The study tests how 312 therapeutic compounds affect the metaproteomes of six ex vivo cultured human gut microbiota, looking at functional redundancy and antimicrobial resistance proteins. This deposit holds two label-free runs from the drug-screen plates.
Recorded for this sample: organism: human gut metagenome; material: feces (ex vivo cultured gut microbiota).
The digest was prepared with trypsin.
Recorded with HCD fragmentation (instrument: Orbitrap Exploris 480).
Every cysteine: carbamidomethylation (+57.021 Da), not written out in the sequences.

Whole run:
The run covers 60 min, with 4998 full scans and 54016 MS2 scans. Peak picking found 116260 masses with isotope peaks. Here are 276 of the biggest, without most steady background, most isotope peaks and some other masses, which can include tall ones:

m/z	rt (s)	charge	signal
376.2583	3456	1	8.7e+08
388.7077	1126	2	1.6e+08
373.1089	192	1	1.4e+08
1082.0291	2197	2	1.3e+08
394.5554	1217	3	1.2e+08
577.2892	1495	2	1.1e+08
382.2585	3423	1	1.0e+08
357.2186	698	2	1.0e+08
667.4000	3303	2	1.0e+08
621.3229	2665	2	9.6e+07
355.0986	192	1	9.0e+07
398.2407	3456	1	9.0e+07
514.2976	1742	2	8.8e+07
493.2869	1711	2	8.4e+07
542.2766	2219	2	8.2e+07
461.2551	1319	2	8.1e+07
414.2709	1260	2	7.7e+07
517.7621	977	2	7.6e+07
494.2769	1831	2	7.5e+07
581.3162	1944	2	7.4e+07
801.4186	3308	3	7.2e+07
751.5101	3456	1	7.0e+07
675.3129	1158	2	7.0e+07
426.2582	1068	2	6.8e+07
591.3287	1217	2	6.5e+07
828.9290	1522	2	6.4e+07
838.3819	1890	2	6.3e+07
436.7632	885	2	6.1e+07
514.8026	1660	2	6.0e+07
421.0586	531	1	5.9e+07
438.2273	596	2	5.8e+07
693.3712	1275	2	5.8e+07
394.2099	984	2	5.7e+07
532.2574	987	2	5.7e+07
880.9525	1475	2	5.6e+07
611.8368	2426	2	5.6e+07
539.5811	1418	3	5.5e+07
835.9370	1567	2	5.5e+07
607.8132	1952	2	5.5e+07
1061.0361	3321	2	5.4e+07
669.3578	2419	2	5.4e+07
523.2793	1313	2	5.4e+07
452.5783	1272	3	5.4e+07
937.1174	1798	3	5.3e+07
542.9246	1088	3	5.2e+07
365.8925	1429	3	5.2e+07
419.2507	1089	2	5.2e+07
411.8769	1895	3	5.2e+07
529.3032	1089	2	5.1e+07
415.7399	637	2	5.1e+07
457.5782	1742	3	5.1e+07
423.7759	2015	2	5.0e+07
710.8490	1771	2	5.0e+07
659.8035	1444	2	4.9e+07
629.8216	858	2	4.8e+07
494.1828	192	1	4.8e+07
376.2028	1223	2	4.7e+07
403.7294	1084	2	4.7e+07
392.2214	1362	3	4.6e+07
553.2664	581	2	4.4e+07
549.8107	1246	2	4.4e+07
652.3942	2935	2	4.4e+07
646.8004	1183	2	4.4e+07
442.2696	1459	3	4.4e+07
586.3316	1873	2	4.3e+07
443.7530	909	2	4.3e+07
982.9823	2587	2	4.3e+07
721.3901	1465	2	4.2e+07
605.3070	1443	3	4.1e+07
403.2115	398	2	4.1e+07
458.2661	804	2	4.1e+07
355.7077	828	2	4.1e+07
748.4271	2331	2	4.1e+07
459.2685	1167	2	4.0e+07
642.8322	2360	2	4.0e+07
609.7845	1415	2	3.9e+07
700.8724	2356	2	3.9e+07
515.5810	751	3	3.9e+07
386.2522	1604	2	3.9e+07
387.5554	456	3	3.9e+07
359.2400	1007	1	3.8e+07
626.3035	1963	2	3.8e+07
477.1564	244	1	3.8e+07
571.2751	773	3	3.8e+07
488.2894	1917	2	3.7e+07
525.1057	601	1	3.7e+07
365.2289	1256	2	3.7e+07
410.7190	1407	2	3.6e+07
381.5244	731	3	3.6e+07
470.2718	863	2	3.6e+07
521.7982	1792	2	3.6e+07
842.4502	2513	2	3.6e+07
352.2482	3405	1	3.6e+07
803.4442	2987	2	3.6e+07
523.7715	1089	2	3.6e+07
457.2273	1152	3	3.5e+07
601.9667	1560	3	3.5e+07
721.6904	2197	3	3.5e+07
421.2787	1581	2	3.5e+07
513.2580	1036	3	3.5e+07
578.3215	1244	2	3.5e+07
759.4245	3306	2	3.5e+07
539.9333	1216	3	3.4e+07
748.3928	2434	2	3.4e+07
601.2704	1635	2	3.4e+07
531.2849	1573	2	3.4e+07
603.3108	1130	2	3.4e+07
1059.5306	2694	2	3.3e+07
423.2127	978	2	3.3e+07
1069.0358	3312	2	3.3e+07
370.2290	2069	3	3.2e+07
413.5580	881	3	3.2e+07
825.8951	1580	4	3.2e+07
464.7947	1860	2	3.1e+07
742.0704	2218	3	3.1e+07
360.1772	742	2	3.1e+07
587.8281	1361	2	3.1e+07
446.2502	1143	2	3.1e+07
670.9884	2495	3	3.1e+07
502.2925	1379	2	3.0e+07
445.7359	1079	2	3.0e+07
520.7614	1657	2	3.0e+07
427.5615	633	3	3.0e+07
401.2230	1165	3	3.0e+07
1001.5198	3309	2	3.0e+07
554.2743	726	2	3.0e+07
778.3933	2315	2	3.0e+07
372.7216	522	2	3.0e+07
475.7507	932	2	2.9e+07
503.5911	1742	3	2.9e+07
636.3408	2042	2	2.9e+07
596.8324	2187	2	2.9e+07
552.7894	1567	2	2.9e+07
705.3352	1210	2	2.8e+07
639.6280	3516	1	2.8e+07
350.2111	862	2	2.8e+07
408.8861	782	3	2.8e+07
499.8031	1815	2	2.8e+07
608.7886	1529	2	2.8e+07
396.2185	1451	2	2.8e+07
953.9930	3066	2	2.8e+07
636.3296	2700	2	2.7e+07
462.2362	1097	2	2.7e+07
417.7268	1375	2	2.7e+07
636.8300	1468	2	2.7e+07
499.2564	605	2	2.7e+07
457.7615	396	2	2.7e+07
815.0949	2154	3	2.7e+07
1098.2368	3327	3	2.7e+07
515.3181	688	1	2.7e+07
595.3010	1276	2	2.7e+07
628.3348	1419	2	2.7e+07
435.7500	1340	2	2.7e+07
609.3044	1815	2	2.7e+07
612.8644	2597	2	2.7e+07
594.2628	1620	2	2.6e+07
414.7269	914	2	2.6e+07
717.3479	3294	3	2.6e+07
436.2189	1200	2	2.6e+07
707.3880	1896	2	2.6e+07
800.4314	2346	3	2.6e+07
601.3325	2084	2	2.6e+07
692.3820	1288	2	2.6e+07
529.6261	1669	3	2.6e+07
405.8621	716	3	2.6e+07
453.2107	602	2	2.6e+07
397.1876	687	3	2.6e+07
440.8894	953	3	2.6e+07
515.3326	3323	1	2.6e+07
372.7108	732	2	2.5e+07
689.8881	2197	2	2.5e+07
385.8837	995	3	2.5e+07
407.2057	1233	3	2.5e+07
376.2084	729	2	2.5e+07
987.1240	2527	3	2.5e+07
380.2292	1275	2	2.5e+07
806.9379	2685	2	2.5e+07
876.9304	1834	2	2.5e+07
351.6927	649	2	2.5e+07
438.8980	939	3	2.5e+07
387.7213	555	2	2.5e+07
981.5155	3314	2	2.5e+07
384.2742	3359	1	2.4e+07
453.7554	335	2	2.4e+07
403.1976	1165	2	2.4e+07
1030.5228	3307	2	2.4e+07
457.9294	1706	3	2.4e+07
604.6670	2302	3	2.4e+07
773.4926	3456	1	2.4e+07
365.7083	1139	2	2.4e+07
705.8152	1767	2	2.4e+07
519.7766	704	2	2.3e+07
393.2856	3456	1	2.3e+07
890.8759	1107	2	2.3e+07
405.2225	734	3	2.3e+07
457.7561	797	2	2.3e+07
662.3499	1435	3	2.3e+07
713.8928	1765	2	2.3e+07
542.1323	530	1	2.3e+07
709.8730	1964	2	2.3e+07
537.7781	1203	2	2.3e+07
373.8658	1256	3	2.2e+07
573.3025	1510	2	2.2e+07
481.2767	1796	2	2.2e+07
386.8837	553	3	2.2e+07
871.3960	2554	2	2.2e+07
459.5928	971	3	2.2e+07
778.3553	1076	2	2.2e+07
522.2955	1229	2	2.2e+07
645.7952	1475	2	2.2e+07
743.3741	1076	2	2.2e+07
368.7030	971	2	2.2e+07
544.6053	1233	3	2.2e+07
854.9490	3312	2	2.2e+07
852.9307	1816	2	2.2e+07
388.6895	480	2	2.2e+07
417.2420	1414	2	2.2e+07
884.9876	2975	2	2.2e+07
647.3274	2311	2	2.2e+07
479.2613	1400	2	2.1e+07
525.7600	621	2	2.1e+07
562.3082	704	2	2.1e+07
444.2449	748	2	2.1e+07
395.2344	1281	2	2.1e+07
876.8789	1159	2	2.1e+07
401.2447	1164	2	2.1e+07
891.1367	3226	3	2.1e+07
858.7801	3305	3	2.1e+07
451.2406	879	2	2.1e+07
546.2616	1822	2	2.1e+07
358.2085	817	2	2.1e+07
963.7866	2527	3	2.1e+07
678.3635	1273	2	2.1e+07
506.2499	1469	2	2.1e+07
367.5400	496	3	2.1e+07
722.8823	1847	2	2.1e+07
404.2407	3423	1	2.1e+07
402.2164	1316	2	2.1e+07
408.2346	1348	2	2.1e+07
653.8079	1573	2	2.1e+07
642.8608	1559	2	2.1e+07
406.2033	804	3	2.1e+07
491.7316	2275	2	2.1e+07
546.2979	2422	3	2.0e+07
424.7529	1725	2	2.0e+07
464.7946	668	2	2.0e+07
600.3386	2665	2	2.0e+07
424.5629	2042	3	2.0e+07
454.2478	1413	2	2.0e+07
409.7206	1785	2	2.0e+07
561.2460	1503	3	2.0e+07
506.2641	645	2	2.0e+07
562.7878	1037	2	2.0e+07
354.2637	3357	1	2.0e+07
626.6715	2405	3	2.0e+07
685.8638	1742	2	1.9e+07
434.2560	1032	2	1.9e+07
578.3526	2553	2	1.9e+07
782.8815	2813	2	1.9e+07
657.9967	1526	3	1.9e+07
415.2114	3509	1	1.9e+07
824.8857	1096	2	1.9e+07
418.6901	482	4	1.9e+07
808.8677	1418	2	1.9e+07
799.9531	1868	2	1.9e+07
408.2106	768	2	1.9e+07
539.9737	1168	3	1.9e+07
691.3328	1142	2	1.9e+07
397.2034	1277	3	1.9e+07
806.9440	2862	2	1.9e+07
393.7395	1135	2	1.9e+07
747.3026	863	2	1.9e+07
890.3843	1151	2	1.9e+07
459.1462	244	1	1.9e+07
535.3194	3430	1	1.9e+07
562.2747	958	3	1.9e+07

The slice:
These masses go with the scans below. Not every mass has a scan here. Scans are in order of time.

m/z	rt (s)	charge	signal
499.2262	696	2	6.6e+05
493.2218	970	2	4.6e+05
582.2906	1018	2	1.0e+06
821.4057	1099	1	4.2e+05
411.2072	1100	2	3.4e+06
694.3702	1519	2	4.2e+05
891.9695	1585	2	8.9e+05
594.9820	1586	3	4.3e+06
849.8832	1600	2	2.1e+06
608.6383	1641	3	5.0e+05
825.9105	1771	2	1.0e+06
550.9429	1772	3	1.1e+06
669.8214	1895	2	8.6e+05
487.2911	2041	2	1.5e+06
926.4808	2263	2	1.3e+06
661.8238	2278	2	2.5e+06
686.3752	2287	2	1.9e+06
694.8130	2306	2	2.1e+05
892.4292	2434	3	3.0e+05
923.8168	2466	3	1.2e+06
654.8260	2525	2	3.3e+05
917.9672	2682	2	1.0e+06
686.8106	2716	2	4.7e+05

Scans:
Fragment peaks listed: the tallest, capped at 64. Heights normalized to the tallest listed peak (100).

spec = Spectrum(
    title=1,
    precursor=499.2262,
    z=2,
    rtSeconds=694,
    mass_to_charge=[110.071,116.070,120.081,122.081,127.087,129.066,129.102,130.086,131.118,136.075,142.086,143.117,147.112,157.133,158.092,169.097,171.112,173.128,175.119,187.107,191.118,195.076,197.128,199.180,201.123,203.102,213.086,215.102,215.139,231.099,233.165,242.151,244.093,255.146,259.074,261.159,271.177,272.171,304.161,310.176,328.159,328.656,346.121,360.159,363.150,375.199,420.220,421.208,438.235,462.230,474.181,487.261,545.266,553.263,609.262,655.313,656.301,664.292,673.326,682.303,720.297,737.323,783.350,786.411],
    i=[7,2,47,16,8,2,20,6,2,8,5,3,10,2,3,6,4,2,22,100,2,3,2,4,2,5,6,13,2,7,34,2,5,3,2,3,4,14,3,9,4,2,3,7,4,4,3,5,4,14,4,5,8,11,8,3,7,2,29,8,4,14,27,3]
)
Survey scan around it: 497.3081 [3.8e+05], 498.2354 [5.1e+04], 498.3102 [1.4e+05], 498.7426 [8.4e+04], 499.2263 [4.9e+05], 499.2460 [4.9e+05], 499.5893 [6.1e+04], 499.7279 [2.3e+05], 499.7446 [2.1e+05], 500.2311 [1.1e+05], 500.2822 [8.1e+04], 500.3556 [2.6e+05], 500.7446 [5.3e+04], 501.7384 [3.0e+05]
Annotation:
  147.112 y1+
  310.176 y2+
  438.235 y3+
  553.263 y4+
  682.303 y5+
  783.350 y6+
  215.102 b2+
  129.102 y1-H2O+
  130.086 y1-NH3+
  421.208 y3-NH3+
  664.292 y5-H2O+
  187.107 a2+
  346.121 TED internal
  474.181 TEDQ internal
  136.075 imm Y
Sequence: DVTEDQYK
Confidence: confident

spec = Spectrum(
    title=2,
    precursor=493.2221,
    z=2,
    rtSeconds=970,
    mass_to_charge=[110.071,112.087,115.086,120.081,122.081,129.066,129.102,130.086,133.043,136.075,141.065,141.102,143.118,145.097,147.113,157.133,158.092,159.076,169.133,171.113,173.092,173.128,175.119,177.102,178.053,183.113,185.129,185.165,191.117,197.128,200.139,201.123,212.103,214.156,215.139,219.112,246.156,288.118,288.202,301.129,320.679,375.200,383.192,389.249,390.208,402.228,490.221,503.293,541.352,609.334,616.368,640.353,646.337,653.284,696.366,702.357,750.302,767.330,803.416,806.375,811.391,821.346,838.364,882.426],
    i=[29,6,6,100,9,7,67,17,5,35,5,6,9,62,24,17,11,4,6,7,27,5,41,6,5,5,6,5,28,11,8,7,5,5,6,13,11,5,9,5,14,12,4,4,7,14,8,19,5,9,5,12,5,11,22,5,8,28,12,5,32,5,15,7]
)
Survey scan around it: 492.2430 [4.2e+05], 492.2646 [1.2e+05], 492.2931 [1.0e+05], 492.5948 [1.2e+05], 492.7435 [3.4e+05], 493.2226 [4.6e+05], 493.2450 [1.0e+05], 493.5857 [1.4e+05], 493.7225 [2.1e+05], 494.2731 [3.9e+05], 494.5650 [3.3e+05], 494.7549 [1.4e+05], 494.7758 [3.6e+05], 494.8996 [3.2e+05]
Annotation:
  175.119 y1+
  246.156 y2+
  375.200 y3+
  490.221 y4+
  653.284 y5+
  767.330 y6+
  838.364 y7+
  219.112 b2+
  158.092 y1-NH3+
  750.302 y6-NH3+
  821.346 y7-NH3+
  191.117 a2+
  112.087 imm R-NH3
  120.081 imm F
  136.075 imm Y
Sequence: FANYDEAR
Confidence: confident
Probable co-eluting peptide: TADSGYLTR (2+), giving b2+ 173.092, b3+ 288.118, y3+ 389.249, y5+ 609.334, y6+ 696.366, y7+ 811.391, y8+ 882.426

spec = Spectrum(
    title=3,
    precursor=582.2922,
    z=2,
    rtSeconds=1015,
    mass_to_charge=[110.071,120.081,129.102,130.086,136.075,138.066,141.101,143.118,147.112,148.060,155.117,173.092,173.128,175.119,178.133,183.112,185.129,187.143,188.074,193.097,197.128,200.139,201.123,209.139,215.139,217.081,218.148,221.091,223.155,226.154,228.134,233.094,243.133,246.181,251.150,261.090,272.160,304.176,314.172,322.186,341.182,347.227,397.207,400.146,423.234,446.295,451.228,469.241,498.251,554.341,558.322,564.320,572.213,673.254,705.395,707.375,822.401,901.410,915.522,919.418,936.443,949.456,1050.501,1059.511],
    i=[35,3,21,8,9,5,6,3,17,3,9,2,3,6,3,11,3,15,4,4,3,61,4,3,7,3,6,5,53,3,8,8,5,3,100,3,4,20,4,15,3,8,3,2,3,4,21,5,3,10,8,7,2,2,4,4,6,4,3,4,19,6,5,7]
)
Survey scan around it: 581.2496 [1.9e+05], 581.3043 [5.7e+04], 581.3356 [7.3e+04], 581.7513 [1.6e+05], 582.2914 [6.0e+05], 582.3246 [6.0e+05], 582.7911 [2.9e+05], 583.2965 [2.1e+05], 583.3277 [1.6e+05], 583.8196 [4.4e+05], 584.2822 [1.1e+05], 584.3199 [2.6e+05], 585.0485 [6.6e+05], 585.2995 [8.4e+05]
Annotation:
  147.112 y1+
  246.181 y2+
  347.227 y3+
  446.295 y4+
  707.375 y6+
  822.401 y7+
  936.443 y8+
  228.134 b2+
  129.102 y1-H2O+
  130.086 y1-NH3+
  919.418 y8-NH3+
  200.139 a2+
Sequence: NLNDCTVTVK
Confidence: confident

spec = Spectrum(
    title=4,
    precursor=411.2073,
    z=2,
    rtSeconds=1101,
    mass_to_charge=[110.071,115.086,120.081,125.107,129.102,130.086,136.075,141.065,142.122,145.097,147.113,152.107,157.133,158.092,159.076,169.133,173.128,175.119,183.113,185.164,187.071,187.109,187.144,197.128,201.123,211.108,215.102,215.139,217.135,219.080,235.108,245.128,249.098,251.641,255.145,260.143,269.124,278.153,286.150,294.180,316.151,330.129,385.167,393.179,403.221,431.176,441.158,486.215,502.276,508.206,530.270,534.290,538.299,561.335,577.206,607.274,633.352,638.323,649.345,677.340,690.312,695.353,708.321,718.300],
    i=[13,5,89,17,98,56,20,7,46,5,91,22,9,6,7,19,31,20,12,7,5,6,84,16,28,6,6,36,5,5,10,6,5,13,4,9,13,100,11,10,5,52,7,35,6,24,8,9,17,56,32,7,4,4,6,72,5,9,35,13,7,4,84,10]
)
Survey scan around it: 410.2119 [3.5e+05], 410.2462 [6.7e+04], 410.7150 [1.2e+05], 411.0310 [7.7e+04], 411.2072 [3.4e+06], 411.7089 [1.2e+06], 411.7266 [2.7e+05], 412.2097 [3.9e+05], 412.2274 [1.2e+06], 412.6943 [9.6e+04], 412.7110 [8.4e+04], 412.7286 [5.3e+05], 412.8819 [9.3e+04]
Annotation:
  147.113 y1+
  278.153 y2+
  393.179 y3+
  508.206 y4+
  607.274 y5+
  708.321 y6+
  215.139 b2+
  129.102 y1-H2O+
  130.086 y1-NH3+
  260.143 y2-H2O+
  690.312 y6-H2O+
  197.128 b2-H2O+
  187.144 a2+
  173.128 TV-CO internal
  183.113 TV-H2O internal
  187.109 VD-CO internal
  201.123 TV internal
  215.102 VD internal
  316.151 TVD internal
  330.129 VDD internal
  431.176 TVDD internal
Sequence: LTVDDMK
Confidence: confident

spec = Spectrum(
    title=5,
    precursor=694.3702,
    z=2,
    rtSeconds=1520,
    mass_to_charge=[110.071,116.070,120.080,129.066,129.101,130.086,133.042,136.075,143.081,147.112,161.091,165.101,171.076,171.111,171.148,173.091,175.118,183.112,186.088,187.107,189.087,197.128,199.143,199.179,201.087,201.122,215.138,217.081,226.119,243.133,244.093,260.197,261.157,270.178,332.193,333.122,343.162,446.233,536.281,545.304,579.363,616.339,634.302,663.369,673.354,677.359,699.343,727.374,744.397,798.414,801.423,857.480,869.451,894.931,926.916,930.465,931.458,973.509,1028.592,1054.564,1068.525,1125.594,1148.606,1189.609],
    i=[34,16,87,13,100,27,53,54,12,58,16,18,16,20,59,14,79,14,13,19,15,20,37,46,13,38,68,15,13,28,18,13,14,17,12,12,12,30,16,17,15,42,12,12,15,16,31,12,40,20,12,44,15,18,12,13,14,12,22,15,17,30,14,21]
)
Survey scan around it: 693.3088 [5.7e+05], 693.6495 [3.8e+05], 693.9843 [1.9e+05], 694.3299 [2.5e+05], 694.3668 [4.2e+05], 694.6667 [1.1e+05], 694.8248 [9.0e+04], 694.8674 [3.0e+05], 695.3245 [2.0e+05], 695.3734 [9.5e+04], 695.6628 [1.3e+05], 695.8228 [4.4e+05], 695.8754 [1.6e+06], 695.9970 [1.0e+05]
Annotation:
  175.118 y1+
  446.233 y4+
  545.304 y5+
  616.339 y6+
  744.397 y7+
  857.480 y8+
  199.143 b2+
  270.178 b3+
  727.374 y7-NH3+
  1054.564 y10-CH4SO+
  1125.594 y11-CH4SO+
  171.148 a2+
  333.122 ANM[Oxidation] internal
Sequence: VVANM[Oxidation]LQAVGVDR
Confidence: confident

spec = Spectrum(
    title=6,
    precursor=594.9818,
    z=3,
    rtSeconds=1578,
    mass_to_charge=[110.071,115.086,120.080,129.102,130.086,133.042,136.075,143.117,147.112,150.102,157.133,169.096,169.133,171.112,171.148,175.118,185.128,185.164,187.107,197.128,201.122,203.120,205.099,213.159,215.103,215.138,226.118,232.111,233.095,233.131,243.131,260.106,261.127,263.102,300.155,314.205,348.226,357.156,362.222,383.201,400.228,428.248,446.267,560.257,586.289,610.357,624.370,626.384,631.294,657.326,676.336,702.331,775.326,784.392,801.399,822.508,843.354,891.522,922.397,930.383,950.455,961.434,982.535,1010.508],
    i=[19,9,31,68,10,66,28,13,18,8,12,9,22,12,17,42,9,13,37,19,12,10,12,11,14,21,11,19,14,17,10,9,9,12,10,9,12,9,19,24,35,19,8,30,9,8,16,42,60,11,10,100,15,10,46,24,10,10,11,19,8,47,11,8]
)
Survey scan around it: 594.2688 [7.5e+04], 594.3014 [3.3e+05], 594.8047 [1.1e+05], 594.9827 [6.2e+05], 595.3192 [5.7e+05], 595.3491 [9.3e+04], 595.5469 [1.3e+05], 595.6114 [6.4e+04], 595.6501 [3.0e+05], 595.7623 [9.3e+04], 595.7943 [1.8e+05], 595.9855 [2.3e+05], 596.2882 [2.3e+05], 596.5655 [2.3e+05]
Annotation:
  175.118 y1+
  400.228 y3+
  560.257 y4+
  631.294 y5+
  702.331 y6+
  801.399 y7+
  961.434 y8+
  626.384 b6+
  362.222 b7++
  822.508 b8+
  982.535 b9+
  383.201 y3-NH3+
  784.392 y14-NH3++
  171.148 a2+
  300.155 GEL internal
  357.156 PVC internal
  428.248 KGEL internal
  133.042 imm C(cam)
Sequence: VVKGELPVCVAACPQR
Confidence: confident

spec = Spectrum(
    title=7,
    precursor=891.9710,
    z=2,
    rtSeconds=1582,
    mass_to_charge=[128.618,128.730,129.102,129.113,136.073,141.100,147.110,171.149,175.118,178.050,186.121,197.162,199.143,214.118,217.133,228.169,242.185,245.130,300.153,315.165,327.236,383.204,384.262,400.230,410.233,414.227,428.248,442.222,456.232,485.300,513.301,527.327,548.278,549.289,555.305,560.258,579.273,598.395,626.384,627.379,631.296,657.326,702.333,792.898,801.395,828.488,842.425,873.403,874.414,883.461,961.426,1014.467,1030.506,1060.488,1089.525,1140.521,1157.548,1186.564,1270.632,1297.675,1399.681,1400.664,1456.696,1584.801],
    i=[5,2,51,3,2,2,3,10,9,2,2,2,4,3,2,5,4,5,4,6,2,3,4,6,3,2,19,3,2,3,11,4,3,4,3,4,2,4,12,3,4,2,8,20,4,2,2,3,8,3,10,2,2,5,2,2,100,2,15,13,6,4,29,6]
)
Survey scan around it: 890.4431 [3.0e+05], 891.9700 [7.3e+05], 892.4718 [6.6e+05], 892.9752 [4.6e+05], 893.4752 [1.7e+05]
Same neutral mass as scan 6, in a different charge state and at about the same time. The peaks in common include scan 6's b6+, y1+, y3+, y4+, y5+, y6+, y7+ and y8+.
Annotation:
  175.118 y1+
  400.230 y3+
  560.258 y4+
  631.296 y5+
  702.333 y6+
  801.395 y7+
  961.426 y8+
  1060.488 y9+
  1157.548 y10+
  579.273 y10++
  1270.632 y11+
  1399.681 y12+
  1456.696 y13+
  1584.801 y14+
  792.898 y14++
  842.425 y15++
  199.143 b2+
  327.236 b3+
  384.262 b4+
  513.301 b5+
  626.384 b6+
  383.204 y3-NH3+
  1140.521 y10-NH3+
  171.149 a2+
  883.461 precursor-NH3++
  186.121 KG internal
  228.169 VK internal
  300.153 GEL internal
  315.165 KGE internal
  428.248 KGEL internal
  129.113 imm R
Sequence: VVKGELPVCVAACPQR
Confidence: confident

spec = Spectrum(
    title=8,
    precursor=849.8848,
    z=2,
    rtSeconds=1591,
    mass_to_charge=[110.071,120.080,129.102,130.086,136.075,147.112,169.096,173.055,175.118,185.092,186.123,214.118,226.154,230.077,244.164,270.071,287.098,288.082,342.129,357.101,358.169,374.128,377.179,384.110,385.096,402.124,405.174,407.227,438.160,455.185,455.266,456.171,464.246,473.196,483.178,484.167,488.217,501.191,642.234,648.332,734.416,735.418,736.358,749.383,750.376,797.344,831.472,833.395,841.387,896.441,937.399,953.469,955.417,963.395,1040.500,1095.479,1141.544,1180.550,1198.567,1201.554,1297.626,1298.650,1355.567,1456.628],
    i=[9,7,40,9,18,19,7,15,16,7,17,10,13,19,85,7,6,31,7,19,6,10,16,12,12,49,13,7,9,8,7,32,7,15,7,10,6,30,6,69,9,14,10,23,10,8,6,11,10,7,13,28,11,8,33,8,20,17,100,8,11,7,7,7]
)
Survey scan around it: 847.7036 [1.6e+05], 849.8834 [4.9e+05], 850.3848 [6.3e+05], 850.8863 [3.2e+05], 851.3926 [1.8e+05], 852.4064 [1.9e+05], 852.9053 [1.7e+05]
Annotation:
  147.112 y1+
  244.164 y2+
  407.227 y3+
  464.246 y4+
  648.332 y6+
  749.383 y7+
  896.441 y8+
  953.469 y9+
  1040.500 y10+
  1141.544 y11+
  1198.567 y12+
  1297.626 y13+
  173.055 b2+
  288.082 b3+
  402.124 b4+
  501.191 b5+
  129.102 y1-H2O+
  130.086 y1-NH3+
  226.154 y2-H2O+
  1180.550 y12-H2O+
  270.071 b3-H2O+
  384.110 b4-H2O+
  385.096 b4-NH3+
  483.178 b5-H2O+
  484.167 b5-NH3+
  642.234 b7-NH3+
  374.128 a4+
  473.196 a5+
  185.092 PS internal
  186.123 NV-CO internal
  214.118 NV internal
  230.077 DN internal
  287.098 GDN internal
  405.174 PSGY internal
  120.080 imm F
  136.075 imm Y
Sequence: DGDNVGTSGFTPSGYPK
Confidence: confident

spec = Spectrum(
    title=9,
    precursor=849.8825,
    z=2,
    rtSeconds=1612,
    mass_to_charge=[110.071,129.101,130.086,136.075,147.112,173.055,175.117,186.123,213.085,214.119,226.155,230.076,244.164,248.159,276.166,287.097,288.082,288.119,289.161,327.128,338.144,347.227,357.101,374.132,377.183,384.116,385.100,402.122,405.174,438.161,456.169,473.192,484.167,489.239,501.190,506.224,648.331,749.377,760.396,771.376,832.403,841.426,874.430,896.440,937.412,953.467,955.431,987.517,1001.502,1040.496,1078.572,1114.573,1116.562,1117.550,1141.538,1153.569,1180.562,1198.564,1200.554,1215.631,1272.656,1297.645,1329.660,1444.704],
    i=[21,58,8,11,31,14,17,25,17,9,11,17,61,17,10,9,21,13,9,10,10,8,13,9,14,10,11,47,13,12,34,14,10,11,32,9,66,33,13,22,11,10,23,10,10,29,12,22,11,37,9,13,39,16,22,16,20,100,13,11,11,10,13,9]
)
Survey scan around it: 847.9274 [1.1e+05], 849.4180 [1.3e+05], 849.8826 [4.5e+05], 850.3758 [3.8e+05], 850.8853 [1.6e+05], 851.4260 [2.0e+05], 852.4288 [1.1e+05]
The same precursor as scan 8 and at about the same time. Shared peaks include scan 8's y2+, y6+, y7+, y8+, y9+, y10+, y11+ and y12+.
Annotation:
  147.112 y1+
  244.164 y2+
  648.331 y6+
  749.377 y7+
  896.440 y8+
  953.467 y9+
  1040.496 y10+
  1141.538 y11+
  1198.564 y12+
  173.055 b2+
  288.082 b3+
  402.122 b4+
  501.190 b5+
  129.101 y1-H2O+
  130.086 y1-NH3+
  226.155 y2-H2O+
  1180.562 y12-H2O+
  384.116 b4-H2O+
  385.100 b4-NH3+
  484.167 b5-NH3+
  473.192 a5+
  186.123 NV-CO internal
  214.119 NV internal
  230.076 DN internal
  287.097 GDN internal
  405.174 PSGY internal
  136.075 imm Y
Sequence: DGDNVGTSGFTPSGYPK
Confidence: confident

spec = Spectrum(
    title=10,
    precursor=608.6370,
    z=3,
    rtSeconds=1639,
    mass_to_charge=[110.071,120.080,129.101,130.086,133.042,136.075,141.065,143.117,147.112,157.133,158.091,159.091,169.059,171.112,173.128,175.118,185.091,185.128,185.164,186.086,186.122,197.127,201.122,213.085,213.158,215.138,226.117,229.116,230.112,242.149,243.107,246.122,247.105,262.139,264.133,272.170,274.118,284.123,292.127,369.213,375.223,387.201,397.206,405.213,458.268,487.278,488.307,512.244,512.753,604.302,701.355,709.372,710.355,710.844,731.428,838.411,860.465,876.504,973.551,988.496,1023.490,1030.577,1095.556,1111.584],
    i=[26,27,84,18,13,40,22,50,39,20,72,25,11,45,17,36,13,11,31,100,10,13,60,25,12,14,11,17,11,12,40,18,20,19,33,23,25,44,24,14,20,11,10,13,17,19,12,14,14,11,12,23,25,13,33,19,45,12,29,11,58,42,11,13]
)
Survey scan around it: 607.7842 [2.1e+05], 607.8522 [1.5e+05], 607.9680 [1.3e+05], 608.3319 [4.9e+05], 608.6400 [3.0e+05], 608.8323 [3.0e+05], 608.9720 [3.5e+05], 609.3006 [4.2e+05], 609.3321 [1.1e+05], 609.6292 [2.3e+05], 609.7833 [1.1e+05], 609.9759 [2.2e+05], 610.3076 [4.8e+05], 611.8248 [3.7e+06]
Annotation:
  175.118 y1+
  272.170 y2+
  186.122 y3++
  458.268 y4+
  709.372 y7+
  838.411 y8+
  1023.490 y10+
  512.244 y10++
  604.302 y12++
  710.355 y14++
  292.127 b2+
  405.213 b3+
  158.091 y1-NH3+
  701.355 y14-H2O++
  274.118 b2-H2O+
  387.201 b3-H2O+
  264.133 a2+
  242.149 AIG internal
  284.123 PDA internal
  397.206 LPDA internal
  110.071 imm H
  136.075 imm Y
Sequence: QYLPDAIGQEGGHSVPR
Confidence: confident

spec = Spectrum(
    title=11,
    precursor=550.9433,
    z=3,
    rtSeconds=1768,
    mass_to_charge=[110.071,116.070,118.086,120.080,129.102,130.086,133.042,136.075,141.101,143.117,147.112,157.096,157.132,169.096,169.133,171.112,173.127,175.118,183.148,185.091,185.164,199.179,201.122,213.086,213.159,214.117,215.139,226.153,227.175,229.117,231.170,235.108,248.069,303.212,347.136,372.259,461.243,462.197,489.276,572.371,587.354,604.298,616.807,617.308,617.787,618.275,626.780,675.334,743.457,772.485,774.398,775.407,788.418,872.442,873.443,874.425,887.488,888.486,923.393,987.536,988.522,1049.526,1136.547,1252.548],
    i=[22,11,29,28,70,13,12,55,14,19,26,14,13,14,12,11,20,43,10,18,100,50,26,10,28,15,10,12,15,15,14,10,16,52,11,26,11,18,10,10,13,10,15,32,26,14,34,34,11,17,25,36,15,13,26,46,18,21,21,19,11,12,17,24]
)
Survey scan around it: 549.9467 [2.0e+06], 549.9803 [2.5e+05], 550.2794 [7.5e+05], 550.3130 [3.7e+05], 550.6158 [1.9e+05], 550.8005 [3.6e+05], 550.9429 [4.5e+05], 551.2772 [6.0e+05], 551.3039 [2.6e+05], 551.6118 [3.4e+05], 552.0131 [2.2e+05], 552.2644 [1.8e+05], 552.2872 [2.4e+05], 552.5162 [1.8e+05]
Annotation:
  118.086 y1+
  231.170 y2+
  923.393 b8+
  462.197 b8++
  1252.548 b11+
  626.780 b11++
  213.159 y2-H2O+
  110.071 imm H
  136.075 imm Y
Sequence: YEAHHGVEITDPAIV
Confidence: possible

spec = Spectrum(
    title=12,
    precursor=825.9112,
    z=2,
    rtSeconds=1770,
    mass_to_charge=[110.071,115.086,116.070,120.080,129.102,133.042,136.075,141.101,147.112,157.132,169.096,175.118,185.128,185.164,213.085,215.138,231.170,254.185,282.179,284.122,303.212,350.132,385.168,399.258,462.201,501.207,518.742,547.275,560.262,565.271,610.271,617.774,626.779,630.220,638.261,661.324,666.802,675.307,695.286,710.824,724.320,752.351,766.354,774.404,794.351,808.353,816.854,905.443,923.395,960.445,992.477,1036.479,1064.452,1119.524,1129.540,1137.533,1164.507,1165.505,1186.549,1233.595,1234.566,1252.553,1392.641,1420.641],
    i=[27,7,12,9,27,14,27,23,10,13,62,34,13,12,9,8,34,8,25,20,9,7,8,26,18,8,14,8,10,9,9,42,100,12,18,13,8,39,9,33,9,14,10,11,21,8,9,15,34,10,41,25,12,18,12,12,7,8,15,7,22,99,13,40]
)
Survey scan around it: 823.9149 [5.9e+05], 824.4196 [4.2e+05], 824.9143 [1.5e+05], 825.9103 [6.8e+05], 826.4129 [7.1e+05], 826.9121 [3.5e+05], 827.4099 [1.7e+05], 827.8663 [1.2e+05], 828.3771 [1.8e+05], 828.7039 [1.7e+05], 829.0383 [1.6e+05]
Annotation:
  231.170 y2+
  399.258 y4+
  501.207 b4+
  638.261 b5+
  695.286 b6+
  794.351 b7+
  923.395 b8+
  462.201 b8++
  1036.479 b9+
  518.742 b9++
  1137.533 b10+
  1252.553 b11+
  626.779 b11++
  675.307 b12++
  1420.641 b13+
  710.824 b13++
  1119.524 b10-H2O+
  560.262 b10-H2O++
  617.774 b11-H2O++
  610.271 a5+
  766.354 a7+
  1392.641 a13+
  141.101 PA-CO internal
  157.132 AI-CO internal
  169.096 PA internal
  185.128 AI internal
  213.085 DP internal
  215.138 IT internal
  282.179 PAI internal
  284.122 DPA internal
  385.168 TDPA internal
  110.071 imm H
  136.075 imm Y
Sequence: YEAHHGVEITDPAIV
Confidence: confident

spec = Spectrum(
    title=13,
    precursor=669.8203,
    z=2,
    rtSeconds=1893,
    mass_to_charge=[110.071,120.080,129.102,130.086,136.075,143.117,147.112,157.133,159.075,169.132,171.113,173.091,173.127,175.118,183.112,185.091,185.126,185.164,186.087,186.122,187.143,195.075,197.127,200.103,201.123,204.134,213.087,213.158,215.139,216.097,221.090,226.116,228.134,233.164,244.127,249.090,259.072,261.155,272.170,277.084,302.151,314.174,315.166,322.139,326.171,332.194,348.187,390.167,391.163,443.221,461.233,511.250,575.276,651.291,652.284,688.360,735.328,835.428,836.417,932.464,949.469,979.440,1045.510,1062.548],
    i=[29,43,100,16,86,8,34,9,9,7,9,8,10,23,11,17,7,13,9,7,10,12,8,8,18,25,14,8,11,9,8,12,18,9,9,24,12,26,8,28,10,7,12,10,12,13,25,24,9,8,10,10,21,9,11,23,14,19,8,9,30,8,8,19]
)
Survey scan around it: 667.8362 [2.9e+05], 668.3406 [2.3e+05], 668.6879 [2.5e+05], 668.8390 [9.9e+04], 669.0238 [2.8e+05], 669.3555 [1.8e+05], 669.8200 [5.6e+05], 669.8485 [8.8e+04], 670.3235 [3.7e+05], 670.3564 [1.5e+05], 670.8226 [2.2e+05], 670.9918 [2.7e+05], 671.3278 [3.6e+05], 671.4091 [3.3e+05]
Annotation:
  147.112 y1+
  204.134 y2+
  332.194 y3+
  461.233 y4+
  575.276 y5+
  688.360 y6+
  835.428 y7+
  949.469 y8+
  1062.548 y9+
  277.084 b2+
  390.167 b3+
  129.102 y1-H2O+
  130.086 y1-NH3+
  186.122 y2-H2O+
  315.166 y3-NH3+
  443.221 y4-H2O+
  213.087 b2-CH4SO+
  259.072 b2-H2O+
  326.171 b3-CH4SO+
  249.090 a2+
  120.080 imm F
Sequence: M[Oxidation]ELNFLNEQGK
Confidence: confident

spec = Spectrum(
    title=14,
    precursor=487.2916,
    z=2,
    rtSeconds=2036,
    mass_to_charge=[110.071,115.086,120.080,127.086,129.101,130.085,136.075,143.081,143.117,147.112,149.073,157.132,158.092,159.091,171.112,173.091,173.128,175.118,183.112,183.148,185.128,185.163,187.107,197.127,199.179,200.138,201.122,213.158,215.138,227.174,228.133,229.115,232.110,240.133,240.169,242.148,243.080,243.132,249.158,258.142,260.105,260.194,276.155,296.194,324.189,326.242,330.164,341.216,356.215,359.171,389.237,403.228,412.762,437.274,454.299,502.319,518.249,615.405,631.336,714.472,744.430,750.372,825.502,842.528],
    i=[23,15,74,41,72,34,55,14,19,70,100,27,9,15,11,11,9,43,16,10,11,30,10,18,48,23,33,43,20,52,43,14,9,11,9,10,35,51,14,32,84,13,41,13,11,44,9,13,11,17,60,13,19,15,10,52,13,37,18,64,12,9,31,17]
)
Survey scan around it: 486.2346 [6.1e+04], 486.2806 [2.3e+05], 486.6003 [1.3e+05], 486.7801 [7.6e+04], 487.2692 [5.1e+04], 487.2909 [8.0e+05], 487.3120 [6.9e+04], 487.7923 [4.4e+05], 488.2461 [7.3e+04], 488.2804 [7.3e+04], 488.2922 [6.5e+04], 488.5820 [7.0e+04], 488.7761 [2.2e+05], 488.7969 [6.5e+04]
Annotation:
  147.112 y1+
  276.155 y2+
  389.237 y3+
  502.319 y4+
  615.405 y5+
  714.472 y6+
  842.528 y7+
  260.105 b2+
  359.171 b3+
  129.101 y1-H2O+
  130.085 y1-NH3+
  258.142 y2-H2O+
  825.502 y7-NH3+
  412.762 y7-H2O++
  243.080 b2-NH3+
  232.110 a2+
  326.242 VIL internal
  341.216 QVI internal
  356.215 LLE internal
  454.299 QVIL internal
Sequence: MQVILLEK
Confidence: confident

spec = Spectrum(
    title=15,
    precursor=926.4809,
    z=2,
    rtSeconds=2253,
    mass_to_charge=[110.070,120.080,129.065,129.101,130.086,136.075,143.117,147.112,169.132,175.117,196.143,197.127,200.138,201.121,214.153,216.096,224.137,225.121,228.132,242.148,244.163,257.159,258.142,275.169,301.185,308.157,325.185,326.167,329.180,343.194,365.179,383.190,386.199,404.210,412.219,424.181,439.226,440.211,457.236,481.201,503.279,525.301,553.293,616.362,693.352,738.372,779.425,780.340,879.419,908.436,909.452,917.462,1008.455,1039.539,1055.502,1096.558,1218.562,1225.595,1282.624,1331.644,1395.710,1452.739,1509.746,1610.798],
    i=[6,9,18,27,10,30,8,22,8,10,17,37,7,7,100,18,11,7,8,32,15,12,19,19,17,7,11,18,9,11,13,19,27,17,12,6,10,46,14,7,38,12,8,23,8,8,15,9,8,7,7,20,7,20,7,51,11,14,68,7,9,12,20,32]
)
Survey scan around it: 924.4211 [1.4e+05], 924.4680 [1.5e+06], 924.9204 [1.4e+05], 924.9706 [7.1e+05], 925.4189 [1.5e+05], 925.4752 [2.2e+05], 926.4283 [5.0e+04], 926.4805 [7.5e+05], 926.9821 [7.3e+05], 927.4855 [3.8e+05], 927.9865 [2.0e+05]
Annotation:
  147.112 y1+
  275.169 y2+
  404.210 y3+
  503.279 y4+
  616.362 y5+
  779.425 y6+
  1039.539 y8+
  1096.558 y9+
  1225.595 y10+
  1282.624 y11+
  1395.710 y12+
  1452.739 y13+
  1509.746 y14+
  1610.798 y15+
  242.148 b2+
  343.194 b3+
  457.236 b5+
  129.101 y1-H2O+
  130.086 y1-NH3+
  257.159 y2-H2O+
  258.142 y2-NH3+
  386.199 y3-H2O+
  224.137 b2-H2O+
  225.121 b2-NH3+
  325.185 b3-H2O+
  326.167 b3-NH3+
  383.190 b4-NH3+
  439.226 b5-H2O+
  440.211 b5-NH3+
  553.293 b6-NH3+
  738.372 b8-H2O+
  1055.502 b11-H2O+
  1218.562 b12-H2O+
  1331.644 b13-H2O+
  214.153 a2+
  917.462 precursor-H2O++
  216.096 TGG internal
  228.132 GGI internal
  329.180 ITGG internal
  424.181 PYY internal
  481.201 GPYY internal
  136.075 imm Y
Sequence: QITGGIGEGPYYIVEQK
Confidence: confident

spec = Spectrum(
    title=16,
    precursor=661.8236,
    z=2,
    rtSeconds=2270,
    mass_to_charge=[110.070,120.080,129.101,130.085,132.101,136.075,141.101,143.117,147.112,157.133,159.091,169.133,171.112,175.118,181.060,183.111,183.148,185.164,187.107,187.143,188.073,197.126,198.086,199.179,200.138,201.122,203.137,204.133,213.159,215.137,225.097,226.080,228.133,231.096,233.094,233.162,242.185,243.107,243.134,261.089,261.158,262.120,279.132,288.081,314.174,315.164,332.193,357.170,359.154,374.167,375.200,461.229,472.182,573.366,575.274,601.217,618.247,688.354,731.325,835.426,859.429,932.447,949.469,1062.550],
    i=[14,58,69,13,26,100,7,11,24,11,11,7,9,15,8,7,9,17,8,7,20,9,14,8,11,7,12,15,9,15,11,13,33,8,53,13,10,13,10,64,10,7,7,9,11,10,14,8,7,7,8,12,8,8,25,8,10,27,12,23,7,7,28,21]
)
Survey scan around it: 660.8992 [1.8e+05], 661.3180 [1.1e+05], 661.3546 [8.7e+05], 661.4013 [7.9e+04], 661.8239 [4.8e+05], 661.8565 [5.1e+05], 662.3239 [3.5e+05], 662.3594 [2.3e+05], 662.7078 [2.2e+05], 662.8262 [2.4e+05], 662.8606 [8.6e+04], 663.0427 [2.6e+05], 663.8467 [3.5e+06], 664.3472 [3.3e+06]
Relative to scan 13, this peptide measures about 15.99 Da lighter. Recurring here: that scan's y2+, y3+, y4+, y5+, y6+, y7+, y8+ and y9+. Shifted by that mass: scan 13's b2+ to 261.089, b3+ to 374.167.
Annotation:
  147.112 y1+
  204.133 y2+
  332.193 y3+
  461.229 y4+
  575.274 y5+
  688.354 y6+
  835.426 y7+
  949.469 y8+
  1062.550 y9+
  261.089 b2+
  374.167 b3+
  129.101 y1-H2O+
  130.085 y1-NH3+
  187.107 y2-NH3+
  315.164 y3-NH3+
  279.132 y5-H2O++
  932.447 y8-NH3+
  618.247 b5-NH3+
  233.094 a2+
  375.200 LNF internal
  120.080 imm F
Sequence: MELNFLNEQGK
Confidence: confident

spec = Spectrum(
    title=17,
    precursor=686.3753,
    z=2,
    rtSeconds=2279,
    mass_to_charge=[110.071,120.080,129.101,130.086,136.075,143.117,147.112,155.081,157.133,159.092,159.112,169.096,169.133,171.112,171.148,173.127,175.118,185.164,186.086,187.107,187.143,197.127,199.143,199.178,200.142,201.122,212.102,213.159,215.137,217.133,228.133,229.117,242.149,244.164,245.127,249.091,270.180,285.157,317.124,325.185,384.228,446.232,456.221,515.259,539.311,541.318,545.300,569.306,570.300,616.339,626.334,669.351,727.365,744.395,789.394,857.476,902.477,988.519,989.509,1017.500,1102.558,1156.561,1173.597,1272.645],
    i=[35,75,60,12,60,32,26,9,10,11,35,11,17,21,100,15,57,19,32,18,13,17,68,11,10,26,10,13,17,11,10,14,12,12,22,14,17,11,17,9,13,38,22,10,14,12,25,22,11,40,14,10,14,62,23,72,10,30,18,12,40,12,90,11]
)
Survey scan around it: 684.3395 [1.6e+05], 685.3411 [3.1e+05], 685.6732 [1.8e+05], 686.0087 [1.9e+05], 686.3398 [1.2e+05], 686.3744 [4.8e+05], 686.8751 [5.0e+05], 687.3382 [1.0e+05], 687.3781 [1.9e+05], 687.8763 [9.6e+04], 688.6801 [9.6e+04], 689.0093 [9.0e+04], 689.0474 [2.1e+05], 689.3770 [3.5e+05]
Against scan 5, the neutral mass is about 15.99 Da lighter. The peaks in common include scan 5's b2+, b3+, y1+, y4+, y5+, y6+, y7+ and y8+.
Annotation:
  175.118 y1+
  446.232 y4+
  545.300 y5+
  616.339 y6+
  744.395 y7+
  857.476 y8+
  988.519 y9+
  1102.558 y10+
  1173.597 y11+
  199.143 b2+
  270.180 b3+
  515.259 b5+
  727.365 y7-NH3+
  1156.561 y11-NH3+
  171.148 a2+
  143.117 VA-CO internal
  171.112 VA internal
  186.086 AN internal
  228.133 AVG internal
  242.149 LQ internal
  317.124 ANM internal
Sequence: VVANMLQAVGVDR
Confidence: confident
Probable co-eluting peptide: SVM[Oxidation]TLFSGPTDIYSHQVR (3+), giving b2+ 187.107, y5+ 626.334, y6+ 789.394, y7+ 902.477, y8+ 1017.500

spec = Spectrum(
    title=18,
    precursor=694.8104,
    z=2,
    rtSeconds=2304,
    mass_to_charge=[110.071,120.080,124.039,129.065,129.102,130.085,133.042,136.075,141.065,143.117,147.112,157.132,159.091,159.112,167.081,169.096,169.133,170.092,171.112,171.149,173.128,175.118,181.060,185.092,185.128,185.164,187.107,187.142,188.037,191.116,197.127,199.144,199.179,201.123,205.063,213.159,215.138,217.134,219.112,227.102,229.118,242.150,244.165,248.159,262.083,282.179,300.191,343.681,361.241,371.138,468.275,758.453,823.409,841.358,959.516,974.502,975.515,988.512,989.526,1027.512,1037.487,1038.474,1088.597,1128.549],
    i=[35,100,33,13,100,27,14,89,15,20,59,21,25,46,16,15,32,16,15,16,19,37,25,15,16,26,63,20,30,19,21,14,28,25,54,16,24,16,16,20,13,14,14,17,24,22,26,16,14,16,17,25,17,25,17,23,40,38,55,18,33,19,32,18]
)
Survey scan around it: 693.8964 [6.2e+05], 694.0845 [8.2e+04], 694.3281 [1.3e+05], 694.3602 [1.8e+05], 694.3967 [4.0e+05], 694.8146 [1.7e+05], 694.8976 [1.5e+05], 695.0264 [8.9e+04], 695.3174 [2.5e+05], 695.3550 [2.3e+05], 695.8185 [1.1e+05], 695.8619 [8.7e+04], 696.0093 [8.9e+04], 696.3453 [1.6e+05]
Annotation:
  147.112 y1+
  841.358 y7+
  1037.487 y9+
  205.063 b2+
  129.102 y1-H2O+
  130.085 y1-NH3+
  187.107 y2-NH3+
  141.065 b2-CH4SO+
  120.080 imm F
  133.042 imm C(cam)
Sequence: GM[Oxidation]FPVFCVCAGK
Confidence: probable

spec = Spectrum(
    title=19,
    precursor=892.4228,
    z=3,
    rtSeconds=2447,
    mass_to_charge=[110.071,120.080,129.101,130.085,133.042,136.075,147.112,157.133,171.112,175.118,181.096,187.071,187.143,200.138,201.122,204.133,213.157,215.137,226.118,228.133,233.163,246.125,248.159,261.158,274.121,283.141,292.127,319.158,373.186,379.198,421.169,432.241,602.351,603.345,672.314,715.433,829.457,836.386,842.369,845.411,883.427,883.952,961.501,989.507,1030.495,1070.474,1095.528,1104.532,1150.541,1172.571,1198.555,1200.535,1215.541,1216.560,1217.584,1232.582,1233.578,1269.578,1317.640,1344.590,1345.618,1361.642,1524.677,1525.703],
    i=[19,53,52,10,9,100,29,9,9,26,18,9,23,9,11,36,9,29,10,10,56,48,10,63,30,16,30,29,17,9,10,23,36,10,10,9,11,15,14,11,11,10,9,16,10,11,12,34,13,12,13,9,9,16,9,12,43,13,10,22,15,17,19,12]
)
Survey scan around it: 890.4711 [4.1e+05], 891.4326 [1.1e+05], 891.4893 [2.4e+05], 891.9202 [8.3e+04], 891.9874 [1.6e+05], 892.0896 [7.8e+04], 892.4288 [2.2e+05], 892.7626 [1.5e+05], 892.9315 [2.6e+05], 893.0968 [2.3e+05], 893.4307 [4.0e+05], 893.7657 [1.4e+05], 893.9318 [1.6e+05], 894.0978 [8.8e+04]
Annotation:
  147.112 y1+
  248.159 y2+
  379.198 y3+
  842.369 y8+
  1070.474 y10+
  1198.555 y12+
  1269.578 y13+
  274.121 b2+
  373.186 b3+
  129.101 y1-H2O+
  130.085 y1-NH3+
  181.096 y3-H2O++
  133.042 a1+
  246.125 a2+
  228.133 VAG internal
  120.080 imm F
Sequence: CIVLTGEGDKSFVAGADIGSMSTMTK
Confidence: probable

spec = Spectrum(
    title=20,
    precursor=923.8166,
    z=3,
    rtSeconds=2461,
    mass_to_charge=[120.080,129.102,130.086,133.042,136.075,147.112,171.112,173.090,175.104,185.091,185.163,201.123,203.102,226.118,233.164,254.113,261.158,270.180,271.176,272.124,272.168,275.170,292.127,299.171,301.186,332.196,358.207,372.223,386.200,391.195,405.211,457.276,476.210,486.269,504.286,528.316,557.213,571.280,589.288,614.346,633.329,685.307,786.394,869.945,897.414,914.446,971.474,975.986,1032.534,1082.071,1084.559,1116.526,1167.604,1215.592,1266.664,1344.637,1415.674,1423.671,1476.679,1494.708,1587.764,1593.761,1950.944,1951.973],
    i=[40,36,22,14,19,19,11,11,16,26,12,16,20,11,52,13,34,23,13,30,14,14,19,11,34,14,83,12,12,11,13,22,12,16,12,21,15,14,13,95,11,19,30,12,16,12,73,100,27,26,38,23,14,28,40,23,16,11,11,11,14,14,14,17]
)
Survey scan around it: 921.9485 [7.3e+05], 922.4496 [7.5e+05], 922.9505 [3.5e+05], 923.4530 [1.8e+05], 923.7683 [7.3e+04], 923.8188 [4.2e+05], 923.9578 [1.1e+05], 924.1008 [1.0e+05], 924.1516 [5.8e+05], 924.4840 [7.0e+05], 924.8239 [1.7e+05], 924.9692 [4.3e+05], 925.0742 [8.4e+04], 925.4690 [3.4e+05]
Annotation:
  147.112 y1+
  301.186 y3+
  358.207 y4+
  457.276 y5+
  528.316 y6+
  1266.664 y13+
  869.945 y18++
  1950.944 y20+
  975.986 y20++
  1032.534 y21++
  1082.071 y22++
  203.102 b2+
  129.102 y1-H2O+
  130.086 y1-NH3+
  185.091 b2-H2O+
  272.124 b3-H2O+
  476.210 b5-H2O+
  589.288 b6-H2O+
  270.180 GIV internal
  292.127 SFG internal
  386.200 AGEK internal
  405.211 SFGI internal
  557.213 PDSAGE internal
  120.080 imm F
Sequence: TTSFGIVIPDSAGEKPDQGEVIAVGPGK
Confidence: probable

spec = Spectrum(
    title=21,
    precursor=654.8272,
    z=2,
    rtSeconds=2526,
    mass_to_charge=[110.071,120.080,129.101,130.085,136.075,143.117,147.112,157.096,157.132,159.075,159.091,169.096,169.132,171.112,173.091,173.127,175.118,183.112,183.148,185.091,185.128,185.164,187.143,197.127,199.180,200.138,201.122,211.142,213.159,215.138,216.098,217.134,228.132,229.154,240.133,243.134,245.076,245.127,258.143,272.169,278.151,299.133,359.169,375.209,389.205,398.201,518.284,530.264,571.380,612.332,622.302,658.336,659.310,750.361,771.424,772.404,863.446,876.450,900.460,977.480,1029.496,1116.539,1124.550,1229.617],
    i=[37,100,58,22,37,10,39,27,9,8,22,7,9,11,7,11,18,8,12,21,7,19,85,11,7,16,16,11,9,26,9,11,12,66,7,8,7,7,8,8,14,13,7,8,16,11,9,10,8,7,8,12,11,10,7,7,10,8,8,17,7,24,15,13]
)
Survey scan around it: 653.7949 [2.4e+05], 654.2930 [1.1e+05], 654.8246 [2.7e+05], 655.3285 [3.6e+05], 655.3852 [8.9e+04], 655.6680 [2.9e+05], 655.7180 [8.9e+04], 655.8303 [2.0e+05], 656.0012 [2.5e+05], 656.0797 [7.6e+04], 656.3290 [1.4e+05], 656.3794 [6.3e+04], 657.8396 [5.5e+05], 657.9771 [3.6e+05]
Annotation:
  147.112 y1+
  278.151 y2+
  622.302 y5+
  750.361 y6+
  863.446 y7+
  977.480 y8+
  1124.550 y9+
  185.091 b2+
  129.101 y1-H2O+
  130.085 y1-NH3+
  157.096 a2+
  359.169 PFN internal
  120.080 imm F
Sequence: SPFNLQNMVMK
Confidence: confident

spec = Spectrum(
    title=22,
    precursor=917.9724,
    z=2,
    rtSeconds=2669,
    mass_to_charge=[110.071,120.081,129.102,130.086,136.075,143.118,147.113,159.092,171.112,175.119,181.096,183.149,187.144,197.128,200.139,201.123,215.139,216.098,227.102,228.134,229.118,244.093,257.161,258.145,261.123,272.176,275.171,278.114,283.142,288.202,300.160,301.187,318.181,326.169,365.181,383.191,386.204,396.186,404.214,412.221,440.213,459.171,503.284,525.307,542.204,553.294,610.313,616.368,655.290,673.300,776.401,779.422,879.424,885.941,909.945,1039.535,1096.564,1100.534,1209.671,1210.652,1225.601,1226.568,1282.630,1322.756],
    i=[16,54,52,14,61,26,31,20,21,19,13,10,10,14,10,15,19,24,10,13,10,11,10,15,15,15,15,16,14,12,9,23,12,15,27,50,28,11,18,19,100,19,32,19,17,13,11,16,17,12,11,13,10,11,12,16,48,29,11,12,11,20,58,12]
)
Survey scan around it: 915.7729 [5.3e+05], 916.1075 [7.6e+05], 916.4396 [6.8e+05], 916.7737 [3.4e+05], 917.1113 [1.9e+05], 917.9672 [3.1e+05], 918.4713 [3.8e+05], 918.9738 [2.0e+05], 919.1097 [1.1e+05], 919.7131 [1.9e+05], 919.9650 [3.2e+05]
Relative to scan 15, the neutral mass is about 17.02 Da lighter. Shared peaks include scan 15's y3+, y4+, y5+, y6+, y8+, y9+, y10+ and y11+. Moved by the same mass: scan 15's b3+ to 326.169, b5+ to 440.213.
Annotation:
  147.113 y1+
  275.171 y2+
  404.214 y3+
  503.284 y4+
  616.368 y5+
  779.422 y6+
  1039.535 y8+
  1096.564 y9+
  1225.601 y10+
  1282.630 y11+
  326.169 b3+
  383.191 b4+
  440.213 b5+
  553.294 b6+
  610.313 b7+
  129.102 y1-H2O+
  130.086 y1-NH3+
  257.161 y2-H2O+
  258.145 y2-NH3+
  386.204 y3-H2O+
  365.181 b4-H2O+
  197.128 a2+
  412.221 a5+
  143.118 GI-CO internal
  171.112 GI internal
  187.144 IT-CO internal
  201.123 VE-CO internal
  215.139 IT internal
  216.098 TGG internal
  228.134 GGI internal
  229.118 VE internal
  244.093 GEG internal
  261.123 PY internal
  136.075 imm Y
Sequence: [Gln->pyro-Glu]-QITGGIGEGPYYIVEQK
Confidence: probable

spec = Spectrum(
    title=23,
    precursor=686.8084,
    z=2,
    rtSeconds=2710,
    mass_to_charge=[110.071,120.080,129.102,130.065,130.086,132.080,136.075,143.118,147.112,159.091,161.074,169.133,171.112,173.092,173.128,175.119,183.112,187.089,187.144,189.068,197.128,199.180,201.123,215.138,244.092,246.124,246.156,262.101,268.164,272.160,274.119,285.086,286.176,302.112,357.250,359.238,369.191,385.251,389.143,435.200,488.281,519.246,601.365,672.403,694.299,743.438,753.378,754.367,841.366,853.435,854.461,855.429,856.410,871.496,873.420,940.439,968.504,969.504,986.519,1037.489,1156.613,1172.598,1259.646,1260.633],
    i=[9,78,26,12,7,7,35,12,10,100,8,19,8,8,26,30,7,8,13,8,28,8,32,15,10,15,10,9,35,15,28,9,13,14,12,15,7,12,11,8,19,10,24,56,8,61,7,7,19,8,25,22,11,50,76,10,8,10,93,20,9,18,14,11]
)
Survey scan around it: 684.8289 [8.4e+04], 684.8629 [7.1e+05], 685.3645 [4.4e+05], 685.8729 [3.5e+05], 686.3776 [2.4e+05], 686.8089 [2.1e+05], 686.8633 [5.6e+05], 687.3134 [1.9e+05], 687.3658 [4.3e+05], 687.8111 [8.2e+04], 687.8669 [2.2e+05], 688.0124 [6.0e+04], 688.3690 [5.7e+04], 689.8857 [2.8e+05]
Relative to scan 18, this peptide measures about 16.00 Da lighter. Shared peaks include scan 18's y1+, y7+ and y9+.
Annotation:
  147.112 y1+
  435.200 y4+
  694.299 y6+
  841.366 y7+
  940.439 y8+
  1037.489 y9+
  519.246 y9++
  189.068 b2+
  129.102 y1-H2O+
  130.086 y1-NH3+
  161.074 a2+
  120.080 imm F
Sequence: GMFPVFCVCAGK
Confidence: probable
Probable co-eluting peptide: LSWDQAALEIAR (2+), giving y1+ 175.119, b2+ 201.123, y2+ 246.156, y3+ 359.238, y4+ 488.281, y5+ 601.365, y6+ 672.403, y7+ 743.438, y8+ 871.496, y9+ 986.519, y10+ 1172.598

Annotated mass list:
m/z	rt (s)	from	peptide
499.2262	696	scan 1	DVTEDQYK
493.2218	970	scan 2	FANYDEAR
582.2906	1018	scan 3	NLNDCTVTVK
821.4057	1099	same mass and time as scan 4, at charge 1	LTVDDMK
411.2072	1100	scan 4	LTVDDMK
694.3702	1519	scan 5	VVANM[Oxidation]LQAVGVDR
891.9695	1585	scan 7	VVKGELPVCVAACPQR
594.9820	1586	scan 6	VVKGELPVCVAACPQR
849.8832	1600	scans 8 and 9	DGDNVGTSGFTPSGYPK
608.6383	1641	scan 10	QYLPDAIGQEGGHSVPR
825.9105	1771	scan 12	YEAHHGVEITDPAIV
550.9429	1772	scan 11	YEAHHGVEITDPAIV (uncertain)
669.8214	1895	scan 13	M[Oxidation]ELNFLNEQGK
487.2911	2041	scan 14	MQVILLEK
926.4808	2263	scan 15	QITGGIGEGPYYIVEQK
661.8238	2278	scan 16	MELNFLNEQGK
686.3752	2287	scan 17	VVANMLQAVGVDR
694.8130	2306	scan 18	GM[Oxidation]FPVFCVCAGK
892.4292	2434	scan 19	CIVLTGEGDKSFVAGADIGSMSTMTK
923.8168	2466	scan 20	TTSFGIVIPDSAGEKPDQGEVIAVGPGK
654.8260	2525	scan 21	SPFNLQNMVMK
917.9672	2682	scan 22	[Gln->pyro-Glu]-QITGGIGEGPYYIVEQK
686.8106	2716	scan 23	GMFPVFCVCAGK